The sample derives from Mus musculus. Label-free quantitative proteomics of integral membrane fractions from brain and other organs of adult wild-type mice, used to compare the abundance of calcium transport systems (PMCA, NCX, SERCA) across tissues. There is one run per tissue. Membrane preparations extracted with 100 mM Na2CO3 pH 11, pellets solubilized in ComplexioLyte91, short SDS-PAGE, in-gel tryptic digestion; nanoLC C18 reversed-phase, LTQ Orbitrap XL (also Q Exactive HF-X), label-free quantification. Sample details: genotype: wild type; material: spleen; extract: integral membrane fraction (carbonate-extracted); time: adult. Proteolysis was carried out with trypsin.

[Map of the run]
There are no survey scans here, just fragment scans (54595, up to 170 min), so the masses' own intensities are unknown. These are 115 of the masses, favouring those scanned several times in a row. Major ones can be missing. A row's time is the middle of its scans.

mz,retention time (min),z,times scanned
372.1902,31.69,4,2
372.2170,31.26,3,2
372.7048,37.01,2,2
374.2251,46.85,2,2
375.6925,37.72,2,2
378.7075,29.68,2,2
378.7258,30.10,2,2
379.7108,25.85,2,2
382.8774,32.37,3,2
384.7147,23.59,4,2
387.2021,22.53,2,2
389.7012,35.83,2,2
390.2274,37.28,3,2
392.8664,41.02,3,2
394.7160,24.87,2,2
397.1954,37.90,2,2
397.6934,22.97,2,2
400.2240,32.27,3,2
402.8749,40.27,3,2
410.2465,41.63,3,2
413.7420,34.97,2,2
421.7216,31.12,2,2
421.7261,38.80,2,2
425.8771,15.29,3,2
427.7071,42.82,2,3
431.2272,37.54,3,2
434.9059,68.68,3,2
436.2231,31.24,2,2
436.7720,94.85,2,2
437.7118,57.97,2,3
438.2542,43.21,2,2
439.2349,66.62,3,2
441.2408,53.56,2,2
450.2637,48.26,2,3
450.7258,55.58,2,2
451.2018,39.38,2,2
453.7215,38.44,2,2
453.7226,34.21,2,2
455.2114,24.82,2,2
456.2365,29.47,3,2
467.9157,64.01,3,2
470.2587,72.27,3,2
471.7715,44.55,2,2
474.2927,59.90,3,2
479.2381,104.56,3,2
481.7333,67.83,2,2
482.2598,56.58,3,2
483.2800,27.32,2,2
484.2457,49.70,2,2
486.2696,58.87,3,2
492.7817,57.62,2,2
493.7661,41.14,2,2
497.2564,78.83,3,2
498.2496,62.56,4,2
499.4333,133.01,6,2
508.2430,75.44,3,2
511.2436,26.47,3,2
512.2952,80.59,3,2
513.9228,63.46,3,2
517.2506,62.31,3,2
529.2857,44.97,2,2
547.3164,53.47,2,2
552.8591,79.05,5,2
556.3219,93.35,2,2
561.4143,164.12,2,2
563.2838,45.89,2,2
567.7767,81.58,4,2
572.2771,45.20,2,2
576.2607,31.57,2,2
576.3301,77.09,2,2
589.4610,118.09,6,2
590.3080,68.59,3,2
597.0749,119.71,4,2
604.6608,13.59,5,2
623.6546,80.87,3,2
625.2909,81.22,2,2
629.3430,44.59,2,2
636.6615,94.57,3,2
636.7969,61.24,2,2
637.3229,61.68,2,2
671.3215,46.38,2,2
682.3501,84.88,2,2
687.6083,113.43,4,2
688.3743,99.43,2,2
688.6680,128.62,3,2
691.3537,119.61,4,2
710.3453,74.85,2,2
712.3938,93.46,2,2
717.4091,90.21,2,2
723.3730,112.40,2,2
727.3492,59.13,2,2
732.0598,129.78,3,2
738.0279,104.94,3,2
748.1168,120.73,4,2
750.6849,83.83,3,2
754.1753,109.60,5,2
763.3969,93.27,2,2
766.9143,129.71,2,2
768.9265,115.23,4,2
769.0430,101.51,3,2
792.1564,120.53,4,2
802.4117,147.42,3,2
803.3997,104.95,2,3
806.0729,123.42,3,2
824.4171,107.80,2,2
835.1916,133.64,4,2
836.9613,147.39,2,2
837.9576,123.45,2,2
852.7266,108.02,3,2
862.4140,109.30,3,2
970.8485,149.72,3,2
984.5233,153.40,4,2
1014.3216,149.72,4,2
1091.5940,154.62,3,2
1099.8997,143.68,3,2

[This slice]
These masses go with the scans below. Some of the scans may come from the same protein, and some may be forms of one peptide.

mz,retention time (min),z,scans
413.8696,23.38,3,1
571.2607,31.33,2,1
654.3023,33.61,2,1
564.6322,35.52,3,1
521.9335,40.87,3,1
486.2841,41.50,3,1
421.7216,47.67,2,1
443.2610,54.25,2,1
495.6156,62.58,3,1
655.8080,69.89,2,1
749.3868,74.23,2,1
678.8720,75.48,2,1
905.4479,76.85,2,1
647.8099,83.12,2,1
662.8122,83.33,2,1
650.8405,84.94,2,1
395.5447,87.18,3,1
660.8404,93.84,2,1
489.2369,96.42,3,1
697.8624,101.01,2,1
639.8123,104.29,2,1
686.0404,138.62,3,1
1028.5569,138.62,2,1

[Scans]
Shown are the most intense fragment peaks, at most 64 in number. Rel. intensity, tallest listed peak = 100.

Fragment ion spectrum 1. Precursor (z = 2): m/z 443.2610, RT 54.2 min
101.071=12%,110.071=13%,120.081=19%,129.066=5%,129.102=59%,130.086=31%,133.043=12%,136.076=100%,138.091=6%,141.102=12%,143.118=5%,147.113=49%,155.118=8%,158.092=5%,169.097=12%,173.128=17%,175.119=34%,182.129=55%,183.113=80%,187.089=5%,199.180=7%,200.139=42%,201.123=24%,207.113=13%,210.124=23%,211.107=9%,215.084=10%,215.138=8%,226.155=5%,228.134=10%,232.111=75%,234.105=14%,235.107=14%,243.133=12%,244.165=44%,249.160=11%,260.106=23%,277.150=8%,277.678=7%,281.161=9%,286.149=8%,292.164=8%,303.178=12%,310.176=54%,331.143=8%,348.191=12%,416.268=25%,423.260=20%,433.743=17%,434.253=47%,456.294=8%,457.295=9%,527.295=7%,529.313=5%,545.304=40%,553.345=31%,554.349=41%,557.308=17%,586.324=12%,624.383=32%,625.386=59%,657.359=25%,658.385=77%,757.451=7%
Sequence: QVLEIQR, 95%
Protein: Lipase maturation factor 1 (Lmf1, Q3U3R4) (or a close relative)
Fragment annotation: 175.119 is y1, 303.178 is y2, 416.268 is y3, 545.304 is y4, 658.385 is y5, 757.451 is y6, 228.134 is b2, 158.092 is y1-NH3, 286.149 is y2-NH3, 527.295 is y4-H2O, 210.124 is b2-H2O, 211.107 is b2-NH3, 101.071 is a1, 200.139 is a2, 434.253 is parent-H2O^2+

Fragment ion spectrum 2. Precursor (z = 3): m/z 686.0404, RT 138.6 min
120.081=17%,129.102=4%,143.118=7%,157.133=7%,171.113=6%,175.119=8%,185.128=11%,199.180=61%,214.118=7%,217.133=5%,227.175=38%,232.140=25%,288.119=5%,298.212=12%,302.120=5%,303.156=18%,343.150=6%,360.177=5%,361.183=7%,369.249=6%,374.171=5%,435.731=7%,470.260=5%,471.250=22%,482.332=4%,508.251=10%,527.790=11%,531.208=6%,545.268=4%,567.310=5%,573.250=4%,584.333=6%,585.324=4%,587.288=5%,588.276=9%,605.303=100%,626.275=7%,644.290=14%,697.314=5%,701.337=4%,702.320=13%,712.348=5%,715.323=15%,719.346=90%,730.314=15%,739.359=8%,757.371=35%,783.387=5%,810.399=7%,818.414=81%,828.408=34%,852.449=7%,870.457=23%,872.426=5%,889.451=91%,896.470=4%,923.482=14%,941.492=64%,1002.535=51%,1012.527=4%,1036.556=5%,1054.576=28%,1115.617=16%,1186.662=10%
Sequence: LLAGDSEALALLAVNPFEGR, 99%
Protein: Lipase maturation factor 1 (Lmf1, Q3U3R4)
Fragment annotation: 175.119 is y1, 232.140 is y2, 361.183 is y3, 508.251 is y4, 605.303 is y5, 303.156 is y5^2+, 719.346 is y6, 360.177 is y6^2+, 818.414 is y7, 889.451 is y8, 1002.535 is y9, 1115.617 is y10, 1186.662 is y11, 227.175 is b2, 298.212 is b3, 470.260 is b5, 757.371 is b8, 870.457 is b9, 941.492 is b10, 1054.576 is b11, 587.288 is y5-H2O, 588.276 is y5-NH3, 701.337 is y6-H2O, 702.320 is y6-NH3, 872.426 is y8-NH3, 585.324 is y11-NH3^2+, 739.359 is b8-H2O, 852.449 is b9-H2O, 923.482 is b10-H2O, 199.180 is a2, 143.118 is int AV-CO, 157.133 is int LA-CO, 171.113 is int AV, 185.128 is int LA, 214.118 is int VN, 288.119 is int SEA, 369.249 is int ALAL, 374.171 is int PFE, 120.081 is immonium F

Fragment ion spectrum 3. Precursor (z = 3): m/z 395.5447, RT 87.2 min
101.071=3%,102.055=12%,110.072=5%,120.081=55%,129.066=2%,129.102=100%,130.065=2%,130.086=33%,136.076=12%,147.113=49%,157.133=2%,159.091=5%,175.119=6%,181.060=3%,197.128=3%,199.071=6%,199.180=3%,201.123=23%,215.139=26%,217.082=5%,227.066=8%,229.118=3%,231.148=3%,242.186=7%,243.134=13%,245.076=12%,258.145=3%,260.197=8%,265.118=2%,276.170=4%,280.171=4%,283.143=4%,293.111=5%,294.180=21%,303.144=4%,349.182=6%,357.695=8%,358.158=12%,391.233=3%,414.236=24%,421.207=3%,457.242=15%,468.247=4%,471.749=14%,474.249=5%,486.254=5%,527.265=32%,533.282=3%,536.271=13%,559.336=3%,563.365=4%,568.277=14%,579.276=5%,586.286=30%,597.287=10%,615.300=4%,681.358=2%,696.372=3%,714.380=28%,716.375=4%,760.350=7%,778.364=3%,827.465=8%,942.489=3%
Sequence: LEDLKEYFK, 99%
Protein: Lipase maturation factor 1 (Lmf1, Q3U3R4)
Fragment annotation: 147.113 is y1, 294.180 is y2, 457.242 is y3, 586.286 is y4, 714.380 is y5, 357.695 is y5^2+, 827.465 is y6, 414.236 is y6^2+, 942.489 is y7, 471.749 is y7^2+, 536.271 is y8^2+, 243.134 is b2, 358.158 is b3, 129.102 is y1-H2O, 130.086 is y1-NH3, 276.170 is y2-H2O, 568.277 is y4-H2O, 696.372 is y5-H2O, 349.182 is y5-NH3^2+, 527.265 is y8-H2O^2+, 215.139 is a2, 201.123 is int DL-CO, 217.082 is int ED-CO, 227.066 is int ED-H2O, 229.118 is int DL, 242.186 is int LK, 245.076 is int ED, 258.145 is int KE, 265.118 is int EY-CO, 293.111 is int EY, 421.207 is int KEY, 486.254 is int EDLK, 102.055 is immonium E, 120.081 is immonium F, 136.076 is immonium Y

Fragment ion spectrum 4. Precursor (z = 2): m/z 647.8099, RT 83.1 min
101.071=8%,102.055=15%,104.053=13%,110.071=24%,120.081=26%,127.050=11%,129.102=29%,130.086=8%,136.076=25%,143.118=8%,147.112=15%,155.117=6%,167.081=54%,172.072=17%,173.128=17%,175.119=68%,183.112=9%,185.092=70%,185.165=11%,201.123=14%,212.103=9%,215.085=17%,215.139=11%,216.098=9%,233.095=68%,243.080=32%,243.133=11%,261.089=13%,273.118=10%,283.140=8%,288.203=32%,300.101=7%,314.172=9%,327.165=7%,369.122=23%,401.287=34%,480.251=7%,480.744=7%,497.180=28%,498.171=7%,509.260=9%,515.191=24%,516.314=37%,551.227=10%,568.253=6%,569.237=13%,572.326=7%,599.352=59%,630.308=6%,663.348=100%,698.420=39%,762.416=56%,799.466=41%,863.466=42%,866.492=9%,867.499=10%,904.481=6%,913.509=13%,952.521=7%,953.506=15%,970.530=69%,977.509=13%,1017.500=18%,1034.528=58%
Sequence: EMGNTVM[+15.9949]DIIR, 99%
Protein: CD82 antigen (Cd82, P40237)
Fragment annotation: 175.119 is y1, 288.203 is y2, 401.287 is y3, 516.314 is y4, 663.348 is y5, 762.416 is y6, 863.466 is y7, 977.509 is y8, 1034.528 is y9, 261.089 is b2, 599.352 is y5-CH4SO, 698.420 is y6-CH4SO, 799.466 is y7-CH4SO, 913.509 is y8-CH4SO, 480.251 is y8-H2O^2+, 480.744 is y8-NH3^2+, 970.530 is y9-CH4SO, 1017.500 is y9-NH3, 509.260 is y9-NH3^2+, 243.080 is b2-H2O, 300.101 is b3-H2O, 515.191 is b5-H2O, 102.055 is a1, 233.095 is a2, 172.072 is int GN, 173.128 is int TV-CO, 183.112 is int TV-H2O, 201.123 is int TV, 216.098 is int NT, 273.118 is int GNT, 104.053 is immonium M

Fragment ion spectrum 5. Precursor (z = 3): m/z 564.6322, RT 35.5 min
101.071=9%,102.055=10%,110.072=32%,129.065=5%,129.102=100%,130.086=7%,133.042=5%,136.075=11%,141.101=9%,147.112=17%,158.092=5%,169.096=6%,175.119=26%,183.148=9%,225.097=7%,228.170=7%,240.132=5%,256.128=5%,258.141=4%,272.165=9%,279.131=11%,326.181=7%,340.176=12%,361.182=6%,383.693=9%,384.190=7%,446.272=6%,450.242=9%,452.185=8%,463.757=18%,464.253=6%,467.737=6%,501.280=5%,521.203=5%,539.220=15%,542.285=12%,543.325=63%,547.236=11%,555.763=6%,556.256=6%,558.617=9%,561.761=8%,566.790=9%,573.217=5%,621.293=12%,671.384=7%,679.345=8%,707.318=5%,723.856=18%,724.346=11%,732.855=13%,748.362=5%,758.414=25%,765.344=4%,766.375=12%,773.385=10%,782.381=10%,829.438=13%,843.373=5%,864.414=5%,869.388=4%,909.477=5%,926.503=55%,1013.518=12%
Sequence: KVGGAEHSPASQPSLAR, 99%
Protein: Lipase maturation factor 1 (Lmf1, Q3U3R4)
Fragment annotation: 175.119 is y1, 446.272 is y4, 543.325 is y5, 272.165 is y5^2+, 671.384 is y6, 758.414 is y7, 829.438 is y8, 926.503 is y9, 463.757 is y9^2+, 1013.518 is y10, 732.855 is y15^2+, 782.381 is y16^2+, 228.170 is b2, 542.285 is b6, 679.345 is b7, 340.176 is b7^2+, 766.375 is b8, 383.693 is b8^2+, 467.737 is b10^2+, 723.856 is b15^2+, 158.092 is y1-NH3, 909.477 is y9-NH3, 566.790 is y11-H2O^2+, 724.346 is y15-NH3^2+, 773.385 is y16-H2O^2+, 748.362 is b8-H2O, 558.617 is parent-H2O^3+, 129.065 is int GA, 141.101 is int PA-CO, 169.096 is int PA, 225.097 is int HS, 256.128 is int SPA, 101.071 is immonium Q, 102.055 is immonium E, 110.072 is immonium H

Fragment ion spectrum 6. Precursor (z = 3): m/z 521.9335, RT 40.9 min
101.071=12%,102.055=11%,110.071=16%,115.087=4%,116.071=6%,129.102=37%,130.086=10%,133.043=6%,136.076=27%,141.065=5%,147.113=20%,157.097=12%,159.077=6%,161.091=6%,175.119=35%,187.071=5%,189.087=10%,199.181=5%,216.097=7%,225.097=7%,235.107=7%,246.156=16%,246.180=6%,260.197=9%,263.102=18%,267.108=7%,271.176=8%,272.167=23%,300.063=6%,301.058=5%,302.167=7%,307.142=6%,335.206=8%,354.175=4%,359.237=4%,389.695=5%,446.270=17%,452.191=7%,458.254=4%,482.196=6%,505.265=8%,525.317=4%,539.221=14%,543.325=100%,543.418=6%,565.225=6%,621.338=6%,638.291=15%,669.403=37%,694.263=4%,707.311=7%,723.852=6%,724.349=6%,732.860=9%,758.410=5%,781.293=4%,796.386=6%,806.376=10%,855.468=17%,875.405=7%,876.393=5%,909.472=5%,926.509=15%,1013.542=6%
Against scan 5, this peptide measures about 128.10 Da lighter. Shared peaks include that scan's y1, y4, y5, y5^2+, y7, y9 and y15^2+. Shifted by that mass: that scan's b8 to 638.291 (b7 here).
Sequence: VGGAEHSPASQPSLAR, 99%
Protein: Lipase maturation factor 1 (Lmf1, Q3U3R4)
Fragment annotation: 175.119 is y1, 246.156 is y2, 359.237 is y3, 446.270 is y4, 543.325 is y5, 272.167 is y5^2+, 758.410 is y7, 926.509 is y9, 1013.542 is y10, 732.860 is y15^2+, 157.097 is b2, 638.291 is b7, 806.376 is b9, 525.317 is y5-H2O, 909.472 is y9-NH3, 723.852 is y15-H2O^2+, 724.349 is y15-NH3^2+, 875.405 is b10-H2O, 129.102 is a2, 141.065 is int AS-H2O, 159.077 is int AS, 216.097 is int SQ, 225.097 is int HS, 267.108 is int EH, 101.071 is immonium Q, 102.055 is immonium E, 110.071 is immonium H

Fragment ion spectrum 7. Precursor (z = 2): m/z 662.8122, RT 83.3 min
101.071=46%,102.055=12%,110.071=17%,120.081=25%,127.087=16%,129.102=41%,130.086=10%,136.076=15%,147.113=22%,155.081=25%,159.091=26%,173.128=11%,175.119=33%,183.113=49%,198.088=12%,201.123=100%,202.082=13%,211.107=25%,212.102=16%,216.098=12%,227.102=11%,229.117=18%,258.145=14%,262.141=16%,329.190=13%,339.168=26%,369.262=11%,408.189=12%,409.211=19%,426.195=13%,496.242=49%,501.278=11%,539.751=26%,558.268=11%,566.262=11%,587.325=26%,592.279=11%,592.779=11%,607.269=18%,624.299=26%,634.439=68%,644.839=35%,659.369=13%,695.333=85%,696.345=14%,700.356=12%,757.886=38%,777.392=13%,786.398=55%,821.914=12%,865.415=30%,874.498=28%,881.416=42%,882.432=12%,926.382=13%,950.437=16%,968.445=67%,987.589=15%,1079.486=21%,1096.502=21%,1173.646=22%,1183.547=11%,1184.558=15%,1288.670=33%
Sequence: EVQSWAQSFDK, 99%
Protein: Regulator of G-protein signaling 19 (Rgs19, Q9CX84)
Fragment annotation: 147.113 is y1, 262.141 is y2, 409.211 is y3, 496.242 is y4, 624.299 is y5, 695.333 is y6, 881.416 is y7, 968.445 is y8, 1096.502 is y9, 229.117 is b2, 129.102 is y1-H2O, 130.086 is y1-NH3, 607.269 is y5-NH3, 950.437 is y8-H2O, 1079.486 is y9-NH3, 539.751 is y9-H2O^2+, 211.107 is b2-H2O, 339.168 is b3-H2O, 426.195 is b4-H2O, 102.055 is a1, 201.123 is a2, 198.088 is int QS-H2O, 216.098 is int QS, 101.071 is immonium Q, 120.081 is immonium F, 159.091 is immonium W

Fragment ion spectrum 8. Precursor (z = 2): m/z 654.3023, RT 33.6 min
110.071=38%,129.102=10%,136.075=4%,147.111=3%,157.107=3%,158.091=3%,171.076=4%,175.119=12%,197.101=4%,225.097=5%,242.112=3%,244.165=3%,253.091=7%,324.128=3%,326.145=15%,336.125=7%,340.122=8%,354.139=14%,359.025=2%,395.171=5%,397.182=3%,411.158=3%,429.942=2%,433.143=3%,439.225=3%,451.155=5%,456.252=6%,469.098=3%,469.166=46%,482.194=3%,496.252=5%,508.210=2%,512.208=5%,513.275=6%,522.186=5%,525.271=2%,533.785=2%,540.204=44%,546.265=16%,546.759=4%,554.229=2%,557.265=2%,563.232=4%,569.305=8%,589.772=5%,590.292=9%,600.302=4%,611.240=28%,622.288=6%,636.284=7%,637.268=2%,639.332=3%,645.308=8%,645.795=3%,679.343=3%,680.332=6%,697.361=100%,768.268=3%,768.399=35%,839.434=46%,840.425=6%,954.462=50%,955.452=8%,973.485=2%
Sequence: [+42.0106]-SSHDAAPSGPPSR, 99%
Protein: Regulator of G-protein signaling 19 (Rgs19, Q9CX84)
Fragment annotation: 175.119 is y1, 456.252 is y4, 513.275 is y5, 600.302 is y6, 697.361 is y7, 768.399 is y8, 839.434 is y9, 954.462 is y10, 546.265 is y11^2+, 354.139 is b3, 469.166 is b4, 540.204 is b5, 611.240 is b6, 157.107 is y1-H2O, 158.091 is y1-NH3, 439.225 is y4-NH3, 496.252 is y5-NH3, 679.343 is y7-H2O, 680.332 is y7-NH3, 451.155 is b4-H2O, 326.145 is a3, 512.208 is a5, 197.101 is int SH-CO, 225.097 is int SH, 242.112 is int PSG, 253.091 is int HD, 324.128 is int HDA, 340.122 is int SHD, 411.158 is int SHDA, 110.071 is immonium H

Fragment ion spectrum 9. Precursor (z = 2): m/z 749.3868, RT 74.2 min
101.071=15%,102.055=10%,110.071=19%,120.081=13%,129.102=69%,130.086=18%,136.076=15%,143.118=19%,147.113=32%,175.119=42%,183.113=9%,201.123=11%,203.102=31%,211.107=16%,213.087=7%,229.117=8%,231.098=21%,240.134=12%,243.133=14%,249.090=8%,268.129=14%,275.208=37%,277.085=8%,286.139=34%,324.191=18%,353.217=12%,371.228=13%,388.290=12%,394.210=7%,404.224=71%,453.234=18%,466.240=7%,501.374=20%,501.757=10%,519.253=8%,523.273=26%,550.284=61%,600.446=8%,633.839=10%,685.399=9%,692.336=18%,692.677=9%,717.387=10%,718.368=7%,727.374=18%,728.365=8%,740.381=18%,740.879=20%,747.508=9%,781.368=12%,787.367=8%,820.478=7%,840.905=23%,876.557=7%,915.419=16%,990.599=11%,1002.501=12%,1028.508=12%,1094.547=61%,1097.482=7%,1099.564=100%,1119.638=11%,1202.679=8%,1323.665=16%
Sequence: [-17.0265]-QVLEIQREDTQR, 90%
Protein: Lipase maturation factor 1 (Lmf1, Q3U3R4)
Fragment annotation: 175.119 is y1, 404.224 is y3, 519.253 is y4, 523.273 is y8^2+, 211.107 is b2, 324.191 is b3, 453.234 is b4, 1094.547 is b9, 1323.665 is b11, 787.367 is y6-NH3, 915.419 is y7-NH3, 1028.508 is y8-NH3, 183.113 is a2, 740.381 is parent-H2O^2+, 740.879 is parent-NH3^2+, 101.071 is immonium Q, 102.055 is immonium E

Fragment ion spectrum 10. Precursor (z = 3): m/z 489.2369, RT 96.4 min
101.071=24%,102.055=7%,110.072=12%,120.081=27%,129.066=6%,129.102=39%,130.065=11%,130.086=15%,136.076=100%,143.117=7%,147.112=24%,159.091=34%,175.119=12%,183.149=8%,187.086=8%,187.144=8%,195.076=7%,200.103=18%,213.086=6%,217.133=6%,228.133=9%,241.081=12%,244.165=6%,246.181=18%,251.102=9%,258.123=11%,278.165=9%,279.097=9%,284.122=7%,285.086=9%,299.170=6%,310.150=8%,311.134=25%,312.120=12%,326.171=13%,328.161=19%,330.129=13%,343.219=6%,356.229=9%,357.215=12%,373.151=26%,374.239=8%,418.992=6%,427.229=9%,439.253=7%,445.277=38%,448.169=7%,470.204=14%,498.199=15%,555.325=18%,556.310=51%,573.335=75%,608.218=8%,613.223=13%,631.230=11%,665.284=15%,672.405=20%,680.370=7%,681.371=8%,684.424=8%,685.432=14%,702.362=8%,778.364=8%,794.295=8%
Sequence: EEAWDYVQAQVK, 99%
Protein: CD82 antigen (Cd82, P40237)
Fragment annotation: 147.112 is y1, 246.181 is y2, 374.239 is y3, 445.277 is y4, 573.335 is y5, 672.405 is y6, 330.129 is b3, 631.230 is b5, 794.295 is b6, 129.102 is y1-H2O, 130.086 is y1-NH3, 356.229 is y3-H2O, 357.215 is y3-NH3, 556.310 is y5-NH3, 241.081 is b2-H2O, 312.120 is b3-H2O, 498.199 is b4-H2O, 613.223 is b5-H2O, 102.055 is a1, 200.103 is int QA, 228.133 is int VQ, 251.102 is int DY-CO, 258.123 is int AW, 279.097 is int DY, 299.170 is int VQA, 328.161 is int QAQ, 373.151 is int AWD, 427.229 is int VQAQ, 101.071 is immonium Q, 136.076 is immonium Y, 159.091 is immonium W

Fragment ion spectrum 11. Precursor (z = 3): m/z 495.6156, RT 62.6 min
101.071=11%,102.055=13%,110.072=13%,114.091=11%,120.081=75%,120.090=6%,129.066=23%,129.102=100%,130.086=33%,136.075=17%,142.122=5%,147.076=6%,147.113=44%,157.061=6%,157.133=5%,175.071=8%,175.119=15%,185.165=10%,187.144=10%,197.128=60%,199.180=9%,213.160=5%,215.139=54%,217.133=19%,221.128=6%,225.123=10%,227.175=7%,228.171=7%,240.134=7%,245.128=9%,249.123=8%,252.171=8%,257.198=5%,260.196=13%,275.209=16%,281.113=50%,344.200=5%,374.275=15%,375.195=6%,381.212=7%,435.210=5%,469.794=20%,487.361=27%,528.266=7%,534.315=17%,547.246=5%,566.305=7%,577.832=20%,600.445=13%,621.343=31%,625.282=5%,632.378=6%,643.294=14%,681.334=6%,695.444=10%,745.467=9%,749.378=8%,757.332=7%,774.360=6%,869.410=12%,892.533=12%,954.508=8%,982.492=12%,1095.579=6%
Sequence: [+27.9949]-IKEEDNQLIVKK, 90%
Protein: CD82 antigen (Cd82, P40237)
Fragment annotation: 147.113 is y1, 275.209 is y2, 374.275 is y3, 487.361 is y4, 600.445 is y5, 528.266 is b4, 643.294 is b5, 757.332 is b6, 129.102 is y1-H2O, 130.086 is y1-NH3, 257.198 is y2-H2O, 252.171 is b2-H2O, 381.212 is b3-H2O, 625.282 is b5-H2O, 114.091 is a1, 101.071 is immonium Q, 102.055 is immonium E

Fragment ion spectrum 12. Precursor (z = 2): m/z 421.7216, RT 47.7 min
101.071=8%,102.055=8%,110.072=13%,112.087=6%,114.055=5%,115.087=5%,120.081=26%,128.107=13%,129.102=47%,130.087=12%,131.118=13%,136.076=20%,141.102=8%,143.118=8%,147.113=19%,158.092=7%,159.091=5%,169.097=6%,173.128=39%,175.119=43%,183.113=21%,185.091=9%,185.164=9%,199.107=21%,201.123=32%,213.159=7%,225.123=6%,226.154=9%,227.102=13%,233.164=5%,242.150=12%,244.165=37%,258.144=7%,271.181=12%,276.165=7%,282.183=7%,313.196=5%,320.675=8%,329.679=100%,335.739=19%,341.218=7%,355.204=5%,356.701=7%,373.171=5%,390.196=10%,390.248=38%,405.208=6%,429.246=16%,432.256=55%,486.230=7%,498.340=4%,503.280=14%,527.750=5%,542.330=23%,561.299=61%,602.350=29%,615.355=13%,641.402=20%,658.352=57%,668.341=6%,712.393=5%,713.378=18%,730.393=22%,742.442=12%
Sequence: [+42.0106]-AAPEGSLR, 99%
Protein: Lipase maturation factor 1 (Lmf1, Q3U3R4)
Fragment annotation: 175.119 is y1, 432.256 is y4, 561.299 is y5, 658.352 is y6, 329.679 is y6^2+, 114.055 is b1, 185.091 is b2, 158.092 is y1-NH3, 320.675 is y6-H2O^2+, 258.144 is int GSL, 102.055 is immonium E, 112.087 is immonium R-NH3

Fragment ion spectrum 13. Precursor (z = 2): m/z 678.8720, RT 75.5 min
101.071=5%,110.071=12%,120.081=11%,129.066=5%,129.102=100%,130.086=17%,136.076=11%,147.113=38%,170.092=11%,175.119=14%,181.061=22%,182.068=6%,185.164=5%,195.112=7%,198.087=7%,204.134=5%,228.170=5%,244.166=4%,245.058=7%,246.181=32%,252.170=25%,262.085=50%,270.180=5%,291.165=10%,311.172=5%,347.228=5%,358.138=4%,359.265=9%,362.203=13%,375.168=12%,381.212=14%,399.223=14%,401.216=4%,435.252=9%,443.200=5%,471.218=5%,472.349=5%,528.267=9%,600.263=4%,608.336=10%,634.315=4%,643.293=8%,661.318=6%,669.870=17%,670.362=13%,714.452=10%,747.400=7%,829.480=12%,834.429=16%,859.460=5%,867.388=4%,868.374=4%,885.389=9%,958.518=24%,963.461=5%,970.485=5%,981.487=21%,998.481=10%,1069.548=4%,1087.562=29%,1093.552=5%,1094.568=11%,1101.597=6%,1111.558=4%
Relative to scan 11, this peptide measures about 128.10 Da lighter. Shared peaks include that scan's b4, b5 and y1. Shifted by that mass: scan 11's y3 to 246.181 (y2 here), y4 to 359.265 (y3 here), y5 to 472.349 (y4 here).
Sequence: [+27.9949]-IKEEDNQLIVK, 85%; else something else, 15%
Protein: CD82 antigen (Cd82, P40237)
Fragment annotation: 147.113 is y1, 246.181 is y2, 359.265 is y3, 472.349 is y4, 714.452 is y6, 829.480 is y7, 958.518 is y8, 1087.562 is y9, 608.336 is y10^2+, 270.180 is b2, 399.223 is b3, 528.267 is b4, 643.293 is b5, 885.389 is b7, 443.200 is b7^2+, 998.481 is b8, 1111.558 is b9, 129.102 is y1-H2O, 130.086 is y1-NH3, 228.170 is y2-H2O, 1069.548 is y9-H2O, 252.170 is b2-H2O, 381.212 is b3-H2O, 867.388 is b7-H2O, 868.374 is b7-NH3, 1093.552 is b9-H2O, 970.485 is a8, 669.870 is parent-H2O^2+, 670.362 is parent-NH3^2+, 358.138 is int DNQ, 471.218 is int DNQL, 101.071 is immonium Q

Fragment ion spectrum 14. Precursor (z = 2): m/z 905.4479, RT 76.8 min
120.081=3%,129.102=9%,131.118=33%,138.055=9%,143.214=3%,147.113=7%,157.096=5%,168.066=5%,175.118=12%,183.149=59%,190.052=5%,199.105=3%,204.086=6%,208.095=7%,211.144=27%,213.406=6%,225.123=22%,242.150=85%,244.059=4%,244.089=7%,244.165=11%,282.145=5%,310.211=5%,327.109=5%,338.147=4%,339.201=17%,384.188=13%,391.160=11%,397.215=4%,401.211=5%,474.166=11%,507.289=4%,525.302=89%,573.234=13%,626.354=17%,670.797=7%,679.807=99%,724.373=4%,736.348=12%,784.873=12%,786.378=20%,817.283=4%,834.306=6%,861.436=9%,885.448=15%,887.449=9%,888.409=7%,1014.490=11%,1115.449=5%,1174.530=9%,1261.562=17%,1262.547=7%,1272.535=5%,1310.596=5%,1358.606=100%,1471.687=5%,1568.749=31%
Sequence: LQPLPSC[+57.0215]EVC[+57.0215]TPPSPK, 99%
Protein: Regulator of G-protein signaling 19 (Rgs19, Q9CX84)
Fragment annotation: 147.113 is y1, 244.165 is y2, 525.302 is y5, 626.354 is y6, 786.378 is y7, 885.448 is y8, 1014.490 is y9, 1174.530 is y10, 1261.562 is y11, 1358.606 is y12, 679.807 is y12^2+, 1471.687 is y13, 736.348 is y13^2+, 1568.749 is y14, 784.873 is y14^2+, 242.150 is b2, 339.201 is b3, 129.102 is y1-H2O, 507.289 is y5-H2O, 670.797 is y12-H2O^2+, 225.123 is b2-NH3, 183.149 is int PL-CO, 211.144 is int PL, 282.145 is int PPS, 474.166 is int PSC[+57.0215]E, 573.234 is int PSC[+57.0215]EV

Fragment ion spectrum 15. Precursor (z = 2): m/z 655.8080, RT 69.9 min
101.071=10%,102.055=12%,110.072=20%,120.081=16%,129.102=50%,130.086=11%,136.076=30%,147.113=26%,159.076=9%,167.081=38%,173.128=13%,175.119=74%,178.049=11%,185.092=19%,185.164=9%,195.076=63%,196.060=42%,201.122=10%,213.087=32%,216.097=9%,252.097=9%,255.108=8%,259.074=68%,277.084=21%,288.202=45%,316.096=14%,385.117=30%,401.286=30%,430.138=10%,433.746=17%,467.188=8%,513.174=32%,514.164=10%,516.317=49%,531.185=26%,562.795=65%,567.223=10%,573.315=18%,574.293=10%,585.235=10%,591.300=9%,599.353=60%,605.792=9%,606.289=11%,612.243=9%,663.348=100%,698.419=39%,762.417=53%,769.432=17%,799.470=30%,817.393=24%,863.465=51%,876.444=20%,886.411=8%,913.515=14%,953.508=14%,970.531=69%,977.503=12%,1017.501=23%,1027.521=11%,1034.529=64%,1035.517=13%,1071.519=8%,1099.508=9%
Compared with scan 4, this peptide measures about 16.00 Da heavier. The peaks in common include that scan's y2, y3, y4, y5, y6, y7, y8 and y9. Shifted by that mass: that scan's b2 to 277.084.
Sequence: EM[+15.9949]GNTVM[+15.9949]DIIR, 99%
Protein: CD82 antigen (Cd82, P40237)
Fragment annotation: 175.119 is y1, 288.202 is y2, 401.286 is y3, 516.317 is y4, 663.348 is y5, 762.417 is y6, 863.465 is y7, 977.503 is y8, 1034.529 is y9, 277.084 is b2, 599.353 is y5-CH4SO, 698.419 is y6-CH4SO, 799.470 is y7-CH4SO, 913.515 is y8-CH4SO, 970.531 is y9-CH4SO, 1017.501 is y9-NH3, 213.087 is b2-CH4SO, 259.074 is b2-H2O, 316.096 is b3-H2O, 430.138 is b4-H2O, 531.185 is b5-H2O, 102.055 is a1

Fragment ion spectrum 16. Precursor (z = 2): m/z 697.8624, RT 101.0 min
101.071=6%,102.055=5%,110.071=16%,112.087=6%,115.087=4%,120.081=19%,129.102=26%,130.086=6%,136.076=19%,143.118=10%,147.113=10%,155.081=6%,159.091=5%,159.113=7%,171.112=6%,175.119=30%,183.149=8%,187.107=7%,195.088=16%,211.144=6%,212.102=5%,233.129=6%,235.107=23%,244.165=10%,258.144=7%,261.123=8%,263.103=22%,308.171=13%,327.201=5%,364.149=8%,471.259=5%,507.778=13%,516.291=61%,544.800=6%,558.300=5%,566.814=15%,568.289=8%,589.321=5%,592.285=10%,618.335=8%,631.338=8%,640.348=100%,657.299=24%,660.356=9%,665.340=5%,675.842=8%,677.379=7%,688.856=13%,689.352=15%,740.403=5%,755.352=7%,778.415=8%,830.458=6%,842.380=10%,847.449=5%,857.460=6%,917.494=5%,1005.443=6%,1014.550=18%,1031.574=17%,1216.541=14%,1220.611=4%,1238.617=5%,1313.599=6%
Sequence: DFTPSGIAGAFRR, 90%
Protein: ATP synthase F(0) complex subunit f, mitochondrial (Atp5mf, P56135)
Fragment annotation: 175.119 is y1, 677.379 is y6, 1031.574 is y10, 516.291 is y10^2+, 566.814 is y11^2+, 640.348 is y12^2+, 263.103 is b2, 364.149 is b3, 1220.611 is b12, 589.321 is y5-NH3, 660.356 is y6-NH3, 830.458 is y8-NH3, 917.494 is y9-NH3, 1014.550 is y10-NH3, 507.778 is y10-NH3^2+, 558.300 is y11-NH3^2+, 631.338 is y12-H2O^2+, 235.107 is a2, 688.856 is parent-H2O^2+, 689.352 is parent-NH3^2+, 143.118 is int GI-CO, 171.112 is int GI, 258.144 is int SGI, 112.087 is immonium R-NH3, 120.081 is immonium F

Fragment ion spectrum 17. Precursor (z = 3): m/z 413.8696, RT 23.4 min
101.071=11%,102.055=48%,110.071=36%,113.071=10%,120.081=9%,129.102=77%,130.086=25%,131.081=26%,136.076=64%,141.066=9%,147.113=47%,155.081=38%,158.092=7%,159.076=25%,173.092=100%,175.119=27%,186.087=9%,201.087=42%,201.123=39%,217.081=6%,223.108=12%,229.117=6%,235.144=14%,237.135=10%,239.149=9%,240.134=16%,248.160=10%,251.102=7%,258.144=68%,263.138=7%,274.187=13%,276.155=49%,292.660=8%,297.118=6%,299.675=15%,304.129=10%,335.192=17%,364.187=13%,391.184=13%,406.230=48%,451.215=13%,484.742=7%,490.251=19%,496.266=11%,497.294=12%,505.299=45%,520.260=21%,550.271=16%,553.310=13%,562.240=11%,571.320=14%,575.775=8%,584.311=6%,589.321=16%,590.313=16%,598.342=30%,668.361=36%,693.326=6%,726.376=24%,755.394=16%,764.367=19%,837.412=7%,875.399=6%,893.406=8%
Sequence: AEANQHVVDEK, 99%
Protein: Regulator of G-protein signaling 19 (Rgs19, Q9CX84)
Fragment annotation: 147.113 is y1, 276.155 is y2, 391.184 is y3, 490.251 is y4, 589.321 is y5, 726.376 is y6, 484.742 is y8^2+, 520.260 is y9^2+, 201.087 is b2, 129.102 is y1-H2O, 130.086 is y1-NH3, 258.144 is y2-H2O, 837.412 is y7-NH3, 575.775 is y10-H2O^2+, 173.092 is a2, 101.071 is immonium Q, 102.055 is immonium E, 110.071 is immonium H
Looks chimeric with: ASYVASTK, 2+, precursor 413.72. Ions: 159.076 is b2, 248.160 is y2, 335.192 is y3, 406.230 is y4, 505.299 is y5, 668.361 is y6, 755.394 is y7

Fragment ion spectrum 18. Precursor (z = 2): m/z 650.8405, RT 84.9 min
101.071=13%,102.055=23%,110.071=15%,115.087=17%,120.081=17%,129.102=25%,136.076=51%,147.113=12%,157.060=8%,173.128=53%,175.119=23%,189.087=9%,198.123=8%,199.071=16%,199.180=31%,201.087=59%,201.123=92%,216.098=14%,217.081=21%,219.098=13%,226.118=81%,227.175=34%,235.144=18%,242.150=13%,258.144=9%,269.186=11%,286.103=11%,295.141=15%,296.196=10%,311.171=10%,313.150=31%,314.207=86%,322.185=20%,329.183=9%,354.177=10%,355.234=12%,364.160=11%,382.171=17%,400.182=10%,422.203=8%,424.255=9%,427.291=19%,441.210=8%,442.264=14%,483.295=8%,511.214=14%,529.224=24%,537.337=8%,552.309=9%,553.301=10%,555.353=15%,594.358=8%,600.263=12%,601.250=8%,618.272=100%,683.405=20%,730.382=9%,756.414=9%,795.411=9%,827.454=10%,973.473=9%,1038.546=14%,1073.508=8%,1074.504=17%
Sequence: SLLLQGAPQSSEA, 99%
Protein: Regulator of G-protein signaling 19 (Rgs19, Q9CX84)
Fragment annotation: 219.098 is y2, 618.272 is y6, 201.123 is b2, 314.207 is b3, 427.291 is b4, 555.353 is b5, 683.405 is b7, 201.087 is y2-H2O, 600.263 is y6-H2O, 601.250 is y6-NH3, 296.196 is b3-H2O, 537.337 is b5-H2O, 594.358 is b6-H2O, 173.128 is a2, 226.118 is int GAP, 295.141 is int PQS-H2O, 313.150 is int PQS, 354.177 is int QGAP, 355.234 is int LLQ, 400.182 is int PQSS, 529.224 is int PQSSE, 101.071 is immonium Q, 102.055 is immonium E

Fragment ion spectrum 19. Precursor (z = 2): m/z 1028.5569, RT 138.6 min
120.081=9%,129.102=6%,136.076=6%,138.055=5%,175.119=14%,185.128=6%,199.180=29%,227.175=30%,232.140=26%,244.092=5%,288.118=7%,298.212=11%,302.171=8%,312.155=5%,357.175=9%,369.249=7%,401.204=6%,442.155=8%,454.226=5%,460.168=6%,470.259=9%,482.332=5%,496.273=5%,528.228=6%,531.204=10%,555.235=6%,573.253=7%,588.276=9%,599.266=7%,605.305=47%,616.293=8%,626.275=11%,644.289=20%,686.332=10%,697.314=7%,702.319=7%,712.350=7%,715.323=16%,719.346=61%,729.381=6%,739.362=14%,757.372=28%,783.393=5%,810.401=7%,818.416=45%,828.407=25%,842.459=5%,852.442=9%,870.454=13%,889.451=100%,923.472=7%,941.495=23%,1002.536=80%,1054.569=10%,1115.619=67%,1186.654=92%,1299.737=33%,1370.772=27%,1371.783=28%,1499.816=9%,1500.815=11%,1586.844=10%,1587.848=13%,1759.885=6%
The same neutral mass as scan 2, at another charge and at about the same time. The peaks in common include that scan's y2, y5, y6, y7, y8, y9, y10 and y11.
Sequence: LLAGDSEALALLAVNPFEGR, 99%
Protein: Lipase maturation factor 1 (Lmf1, Q3U3R4)
Fragment annotation: 175.119 is y1, 232.140 is y2, 605.305 is y5, 719.346 is y6, 818.416 is y7, 889.451 is y8, 1002.536 is y9, 1115.619 is y10, 1186.654 is y11, 1299.737 is y12, 1370.772 is y13, 1499.816 is y14, 1586.844 is y15, 227.175 is b2, 298.212 is b3, 470.259 is b5, 686.332 is b7, 757.372 is b8, 870.454 is b9, 941.495 is b10, 1054.569 is b11, 588.276 is y5-NH3, 702.319 is y6-NH3, 739.362 is b8-H2O, 852.442 is b9-H2O, 923.472 is b10-H2O, 199.180 is a2, 729.381 is a8, 842.459 is a9, 185.128 is int LA, 244.092 is int AGD, 288.118 is int SEA, 357.175 is int LAGD, 369.249 is int ALAL, 401.204 is int SEAL, 120.081 is immonium F, 1371.783 is y13 M+1, 1500.815 is y14 M+1, 1587.848 is y15 M+1

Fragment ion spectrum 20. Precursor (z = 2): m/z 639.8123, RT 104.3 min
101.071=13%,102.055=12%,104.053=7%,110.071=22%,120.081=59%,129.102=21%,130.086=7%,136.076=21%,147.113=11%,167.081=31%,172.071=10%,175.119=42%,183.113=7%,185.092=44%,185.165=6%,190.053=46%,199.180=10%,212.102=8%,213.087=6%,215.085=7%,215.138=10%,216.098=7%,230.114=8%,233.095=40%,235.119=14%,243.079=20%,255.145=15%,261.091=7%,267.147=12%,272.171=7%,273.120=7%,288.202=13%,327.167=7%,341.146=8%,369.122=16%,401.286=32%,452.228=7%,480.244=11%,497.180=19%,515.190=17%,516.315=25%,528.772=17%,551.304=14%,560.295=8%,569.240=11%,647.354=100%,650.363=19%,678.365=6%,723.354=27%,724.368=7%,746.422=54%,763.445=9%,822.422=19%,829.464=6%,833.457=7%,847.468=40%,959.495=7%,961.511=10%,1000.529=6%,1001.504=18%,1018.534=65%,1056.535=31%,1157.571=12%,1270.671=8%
Compared with scan 4, the neutral mass is about 16.00 Da lighter. Shared peaks include scan 4's b2, y1, y2, y3 and y4. Shifted by that mass: that scan's y5 to 647.354, y6 to 746.422, y7 to 847.468, y8 to 961.511, y9 to 1018.534.
Sequence: EMGNTVMDIIR, 99%
Protein: CD82 antigen (Cd82, P40237)
Fragment annotation: 175.119 is y1, 288.202 is y2, 401.286 is y3, 516.315 is y4, 647.354 is y5, 746.422 is y6, 847.468 is y7, 961.511 is y8, 1018.534 is y9, 261.091 is b2, 829.464 is y7-H2O, 1000.529 is y9-H2O, 1001.504 is y9-NH3, 243.079 is b2-H2O, 515.190 is b5-H2O, 102.055 is a1, 233.095 is a2, 172.071 is int GN, 216.098 is int NT, 273.120 is int GNT, 104.053 is immonium M

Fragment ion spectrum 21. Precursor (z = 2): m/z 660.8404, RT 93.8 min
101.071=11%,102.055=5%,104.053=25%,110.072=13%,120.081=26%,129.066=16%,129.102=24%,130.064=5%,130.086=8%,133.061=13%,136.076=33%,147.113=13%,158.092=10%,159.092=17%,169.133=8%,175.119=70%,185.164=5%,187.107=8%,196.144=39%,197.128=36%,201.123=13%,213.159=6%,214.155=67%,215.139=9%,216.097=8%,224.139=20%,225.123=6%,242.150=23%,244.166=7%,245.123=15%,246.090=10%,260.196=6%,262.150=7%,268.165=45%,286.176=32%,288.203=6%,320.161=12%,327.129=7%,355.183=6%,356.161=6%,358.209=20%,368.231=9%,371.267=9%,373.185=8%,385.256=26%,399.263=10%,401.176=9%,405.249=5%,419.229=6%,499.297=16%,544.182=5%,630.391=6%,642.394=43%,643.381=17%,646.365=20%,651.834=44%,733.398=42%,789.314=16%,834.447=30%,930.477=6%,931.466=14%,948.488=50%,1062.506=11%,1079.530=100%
Sequence: QIMNTSFNPLR, 99%
Protein: Lipase maturation factor 1 (Lmf1, Q3U3R4)
Fragment annotation: 175.119 is y1, 288.203 is y2, 385.256 is y3, 499.297 is y4, 646.365 is y5, 733.398 is y6, 834.447 is y7, 948.488 is y8, 1079.530 is y9, 242.150 is b2, 158.092 is y1-NH3, 368.231 is y3-NH3, 930.477 is y8-H2O, 931.466 is y8-NH3, 1062.506 is y9-NH3, 224.139 is b2-H2O, 225.123 is b2-NH3, 355.183 is b3-H2O, 356.161 is b3-NH3, 101.071 is a1, 214.155 is a2, 651.834 is parent-H2O^2+, 216.097 is int NT, 246.090 is int MN, 104.053 is immonium M, 120.081 is immonium F

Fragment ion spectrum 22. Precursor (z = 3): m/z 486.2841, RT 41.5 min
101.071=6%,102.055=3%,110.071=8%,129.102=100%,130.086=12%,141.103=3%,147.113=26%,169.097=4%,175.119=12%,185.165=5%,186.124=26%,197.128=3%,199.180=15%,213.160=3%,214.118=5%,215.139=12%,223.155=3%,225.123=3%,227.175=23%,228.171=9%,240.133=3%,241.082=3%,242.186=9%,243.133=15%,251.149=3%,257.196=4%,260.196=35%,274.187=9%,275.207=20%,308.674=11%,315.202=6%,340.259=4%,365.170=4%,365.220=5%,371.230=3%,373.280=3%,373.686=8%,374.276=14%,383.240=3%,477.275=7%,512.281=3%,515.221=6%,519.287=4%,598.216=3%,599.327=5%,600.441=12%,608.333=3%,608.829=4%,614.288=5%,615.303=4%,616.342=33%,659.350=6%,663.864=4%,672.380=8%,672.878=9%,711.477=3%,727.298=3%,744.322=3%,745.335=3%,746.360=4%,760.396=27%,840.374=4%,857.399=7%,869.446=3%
Relative to scan 11, this peptide measures about 27.99 Da lighter. Recurring here: that scan's y1, y2, y3 and y5. Shifted by that mass: that scan's b5 to 615.303.
Sequence: IKEEDNQLIVKK, 99%
Protein: CD82 antigen (Cd82, P40237)
Fragment annotation: 147.113 is y1, 275.207 is y2, 374.276 is y3, 600.441 is y5, 608.333 is y10^2+, 672.380 is y11^2+, 242.186 is b2, 371.230 is b3, 615.303 is b5, 365.170 is b6^2+, 857.399 is b7, 129.102 is y1-H2O, 130.086 is y1-NH3, 257.196 is y2-H2O, 711.477 is y6-NH3, 599.327 is y10-H2O^2+, 663.864 is y11-NH3^2+, 840.374 is b7-NH3, 101.071 is immonium Q, 102.055 is immonium E, 608.829 is y10^2+ M+1, 672.878 is y11^2+ M+1
Looks chimeric with: NVTFEHVK, 2+, precursor 487.26. Ions: 214.118 is b2, 383.240 is y3, 512.281 is y4, 659.350 is y5, 760.396 is y6

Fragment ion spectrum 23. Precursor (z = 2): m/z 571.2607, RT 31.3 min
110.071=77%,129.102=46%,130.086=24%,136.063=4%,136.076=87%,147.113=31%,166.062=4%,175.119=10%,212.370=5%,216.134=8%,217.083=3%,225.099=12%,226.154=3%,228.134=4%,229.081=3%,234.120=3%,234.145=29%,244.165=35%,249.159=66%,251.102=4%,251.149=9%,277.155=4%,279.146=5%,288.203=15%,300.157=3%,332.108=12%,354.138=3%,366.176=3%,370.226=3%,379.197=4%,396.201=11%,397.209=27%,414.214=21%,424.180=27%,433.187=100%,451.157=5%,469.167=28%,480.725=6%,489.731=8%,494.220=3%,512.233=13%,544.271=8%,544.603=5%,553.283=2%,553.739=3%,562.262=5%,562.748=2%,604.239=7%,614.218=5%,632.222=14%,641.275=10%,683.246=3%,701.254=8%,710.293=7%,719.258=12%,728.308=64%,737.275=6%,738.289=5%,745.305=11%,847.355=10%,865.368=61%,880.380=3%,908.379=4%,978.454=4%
Sequence: YIHSEDYSK, 99%
Protein: CD82 antigen (Cd82, P40237)
Fragment annotation: 147.113 is y1, 234.145 is y2, 397.209 is y3, 512.233 is y4, 641.275 is y5, 728.308 is y6, 865.368 is y7, 433.187 is y7^2+, 978.454 is y8, 489.731 is y8^2+, 277.155 is b2, 414.214 is b3, 745.305 is b6, 908.379 is b7, 129.102 is y1-H2O, 130.086 is y1-NH3, 216.134 is y2-H2O, 379.197 is y3-H2O, 494.220 is y4-H2O, 710.293 is y6-H2O, 847.355 is y7-H2O, 424.180 is y7-H2O^2+, 480.725 is y8-H2O^2+, 396.201 is b3-H2O, 249.159 is a2, 880.380 is a7, 562.262 is parent-H2O^2+, 562.748 is parent-NH3^2+, 217.083 is int SE, 225.099 is int HS, 251.102 is int YS, 251.149 is int IH, 332.108 is int SED, 354.138 is int HSE, 469.167 is int HSED, 110.071 is immonium H, 136.076 is immonium Y

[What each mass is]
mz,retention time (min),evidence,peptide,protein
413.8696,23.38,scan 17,AEANQHVVDEK,Rgs19
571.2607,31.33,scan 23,YIHSEDYSK,Cd82
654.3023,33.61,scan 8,[+42.0106]-SSHDAAPSGPPSR,Rgs19
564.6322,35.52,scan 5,KVGGAEHSPASQPSLAR,Lmf1
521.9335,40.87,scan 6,VGGAEHSPASQPSLAR,Lmf1
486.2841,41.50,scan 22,IKEEDNQLIVKK,Cd82
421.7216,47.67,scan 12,[+42.0106]-AAPEGSLR,Lmf1
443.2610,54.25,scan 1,QVLEIQR,Lmf1 (or a close relative)
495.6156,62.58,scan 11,[+27.9949]-IKEEDNQLIVKK,Cd82
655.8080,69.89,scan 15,EM[+15.9949]GNTVM[+15.9949]DIIR,Cd82
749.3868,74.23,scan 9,[-17.0265]-QVLEIQREDTQR,Lmf1
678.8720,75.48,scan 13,[+27.9949]-IKEEDNQLIVK,Cd82
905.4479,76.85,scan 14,LQPLPSC[+57.0215]EVC[+57.0215]TPPSPK,Rgs19
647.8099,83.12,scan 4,EMGNTVM[+15.9949]DIIR,Cd82
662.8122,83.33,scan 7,EVQSWAQSFDK,Rgs19
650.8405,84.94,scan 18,SLLLQGAPQSSEA,Rgs19
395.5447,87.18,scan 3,LEDLKEYFK,Lmf1
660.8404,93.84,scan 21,QIMNTSFNPLR,Lmf1
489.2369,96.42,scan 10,EEAWDYVQAQVK,Cd82
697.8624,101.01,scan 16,DFTPSGIAGAFRR,Atp5mf
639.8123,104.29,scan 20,EMGNTVMDIIR,Cd82
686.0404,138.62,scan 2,LLAGDSEALALLAVNPFEGR,Lmf1
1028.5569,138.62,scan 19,LLAGDSEALALLAVNPFEGR,Lmf1

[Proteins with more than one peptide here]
- Scans 1, 2, 3, 5, 6, 9, 12, 19 and 21: 8 peptides of Lipase maturation factor 1 (Lmf1, Q3U3R4). These scans cover residues 9-16, 19-35, 342-353, 393-403, 489-508 and 551-559 of its 574 residues. 1 of the peptides could also come from a close relative.
- Scans 4, 10, 11, 13, 15, 20, 22 and 23: 5 peptides of CD82 antigen (Cd82, P40237). These scans cover residues 116-126, 137-148, 179-190 and 254-262 of its 266 residues.
- Scans 7, 8, 14, 17 and 18: 5 peptides of Regulator of G-protein signaling 19 (Rgs19, Q9CX84). These scans cover residues 24-36, 67-93, 128-138 and 204-216 of its 216 residues.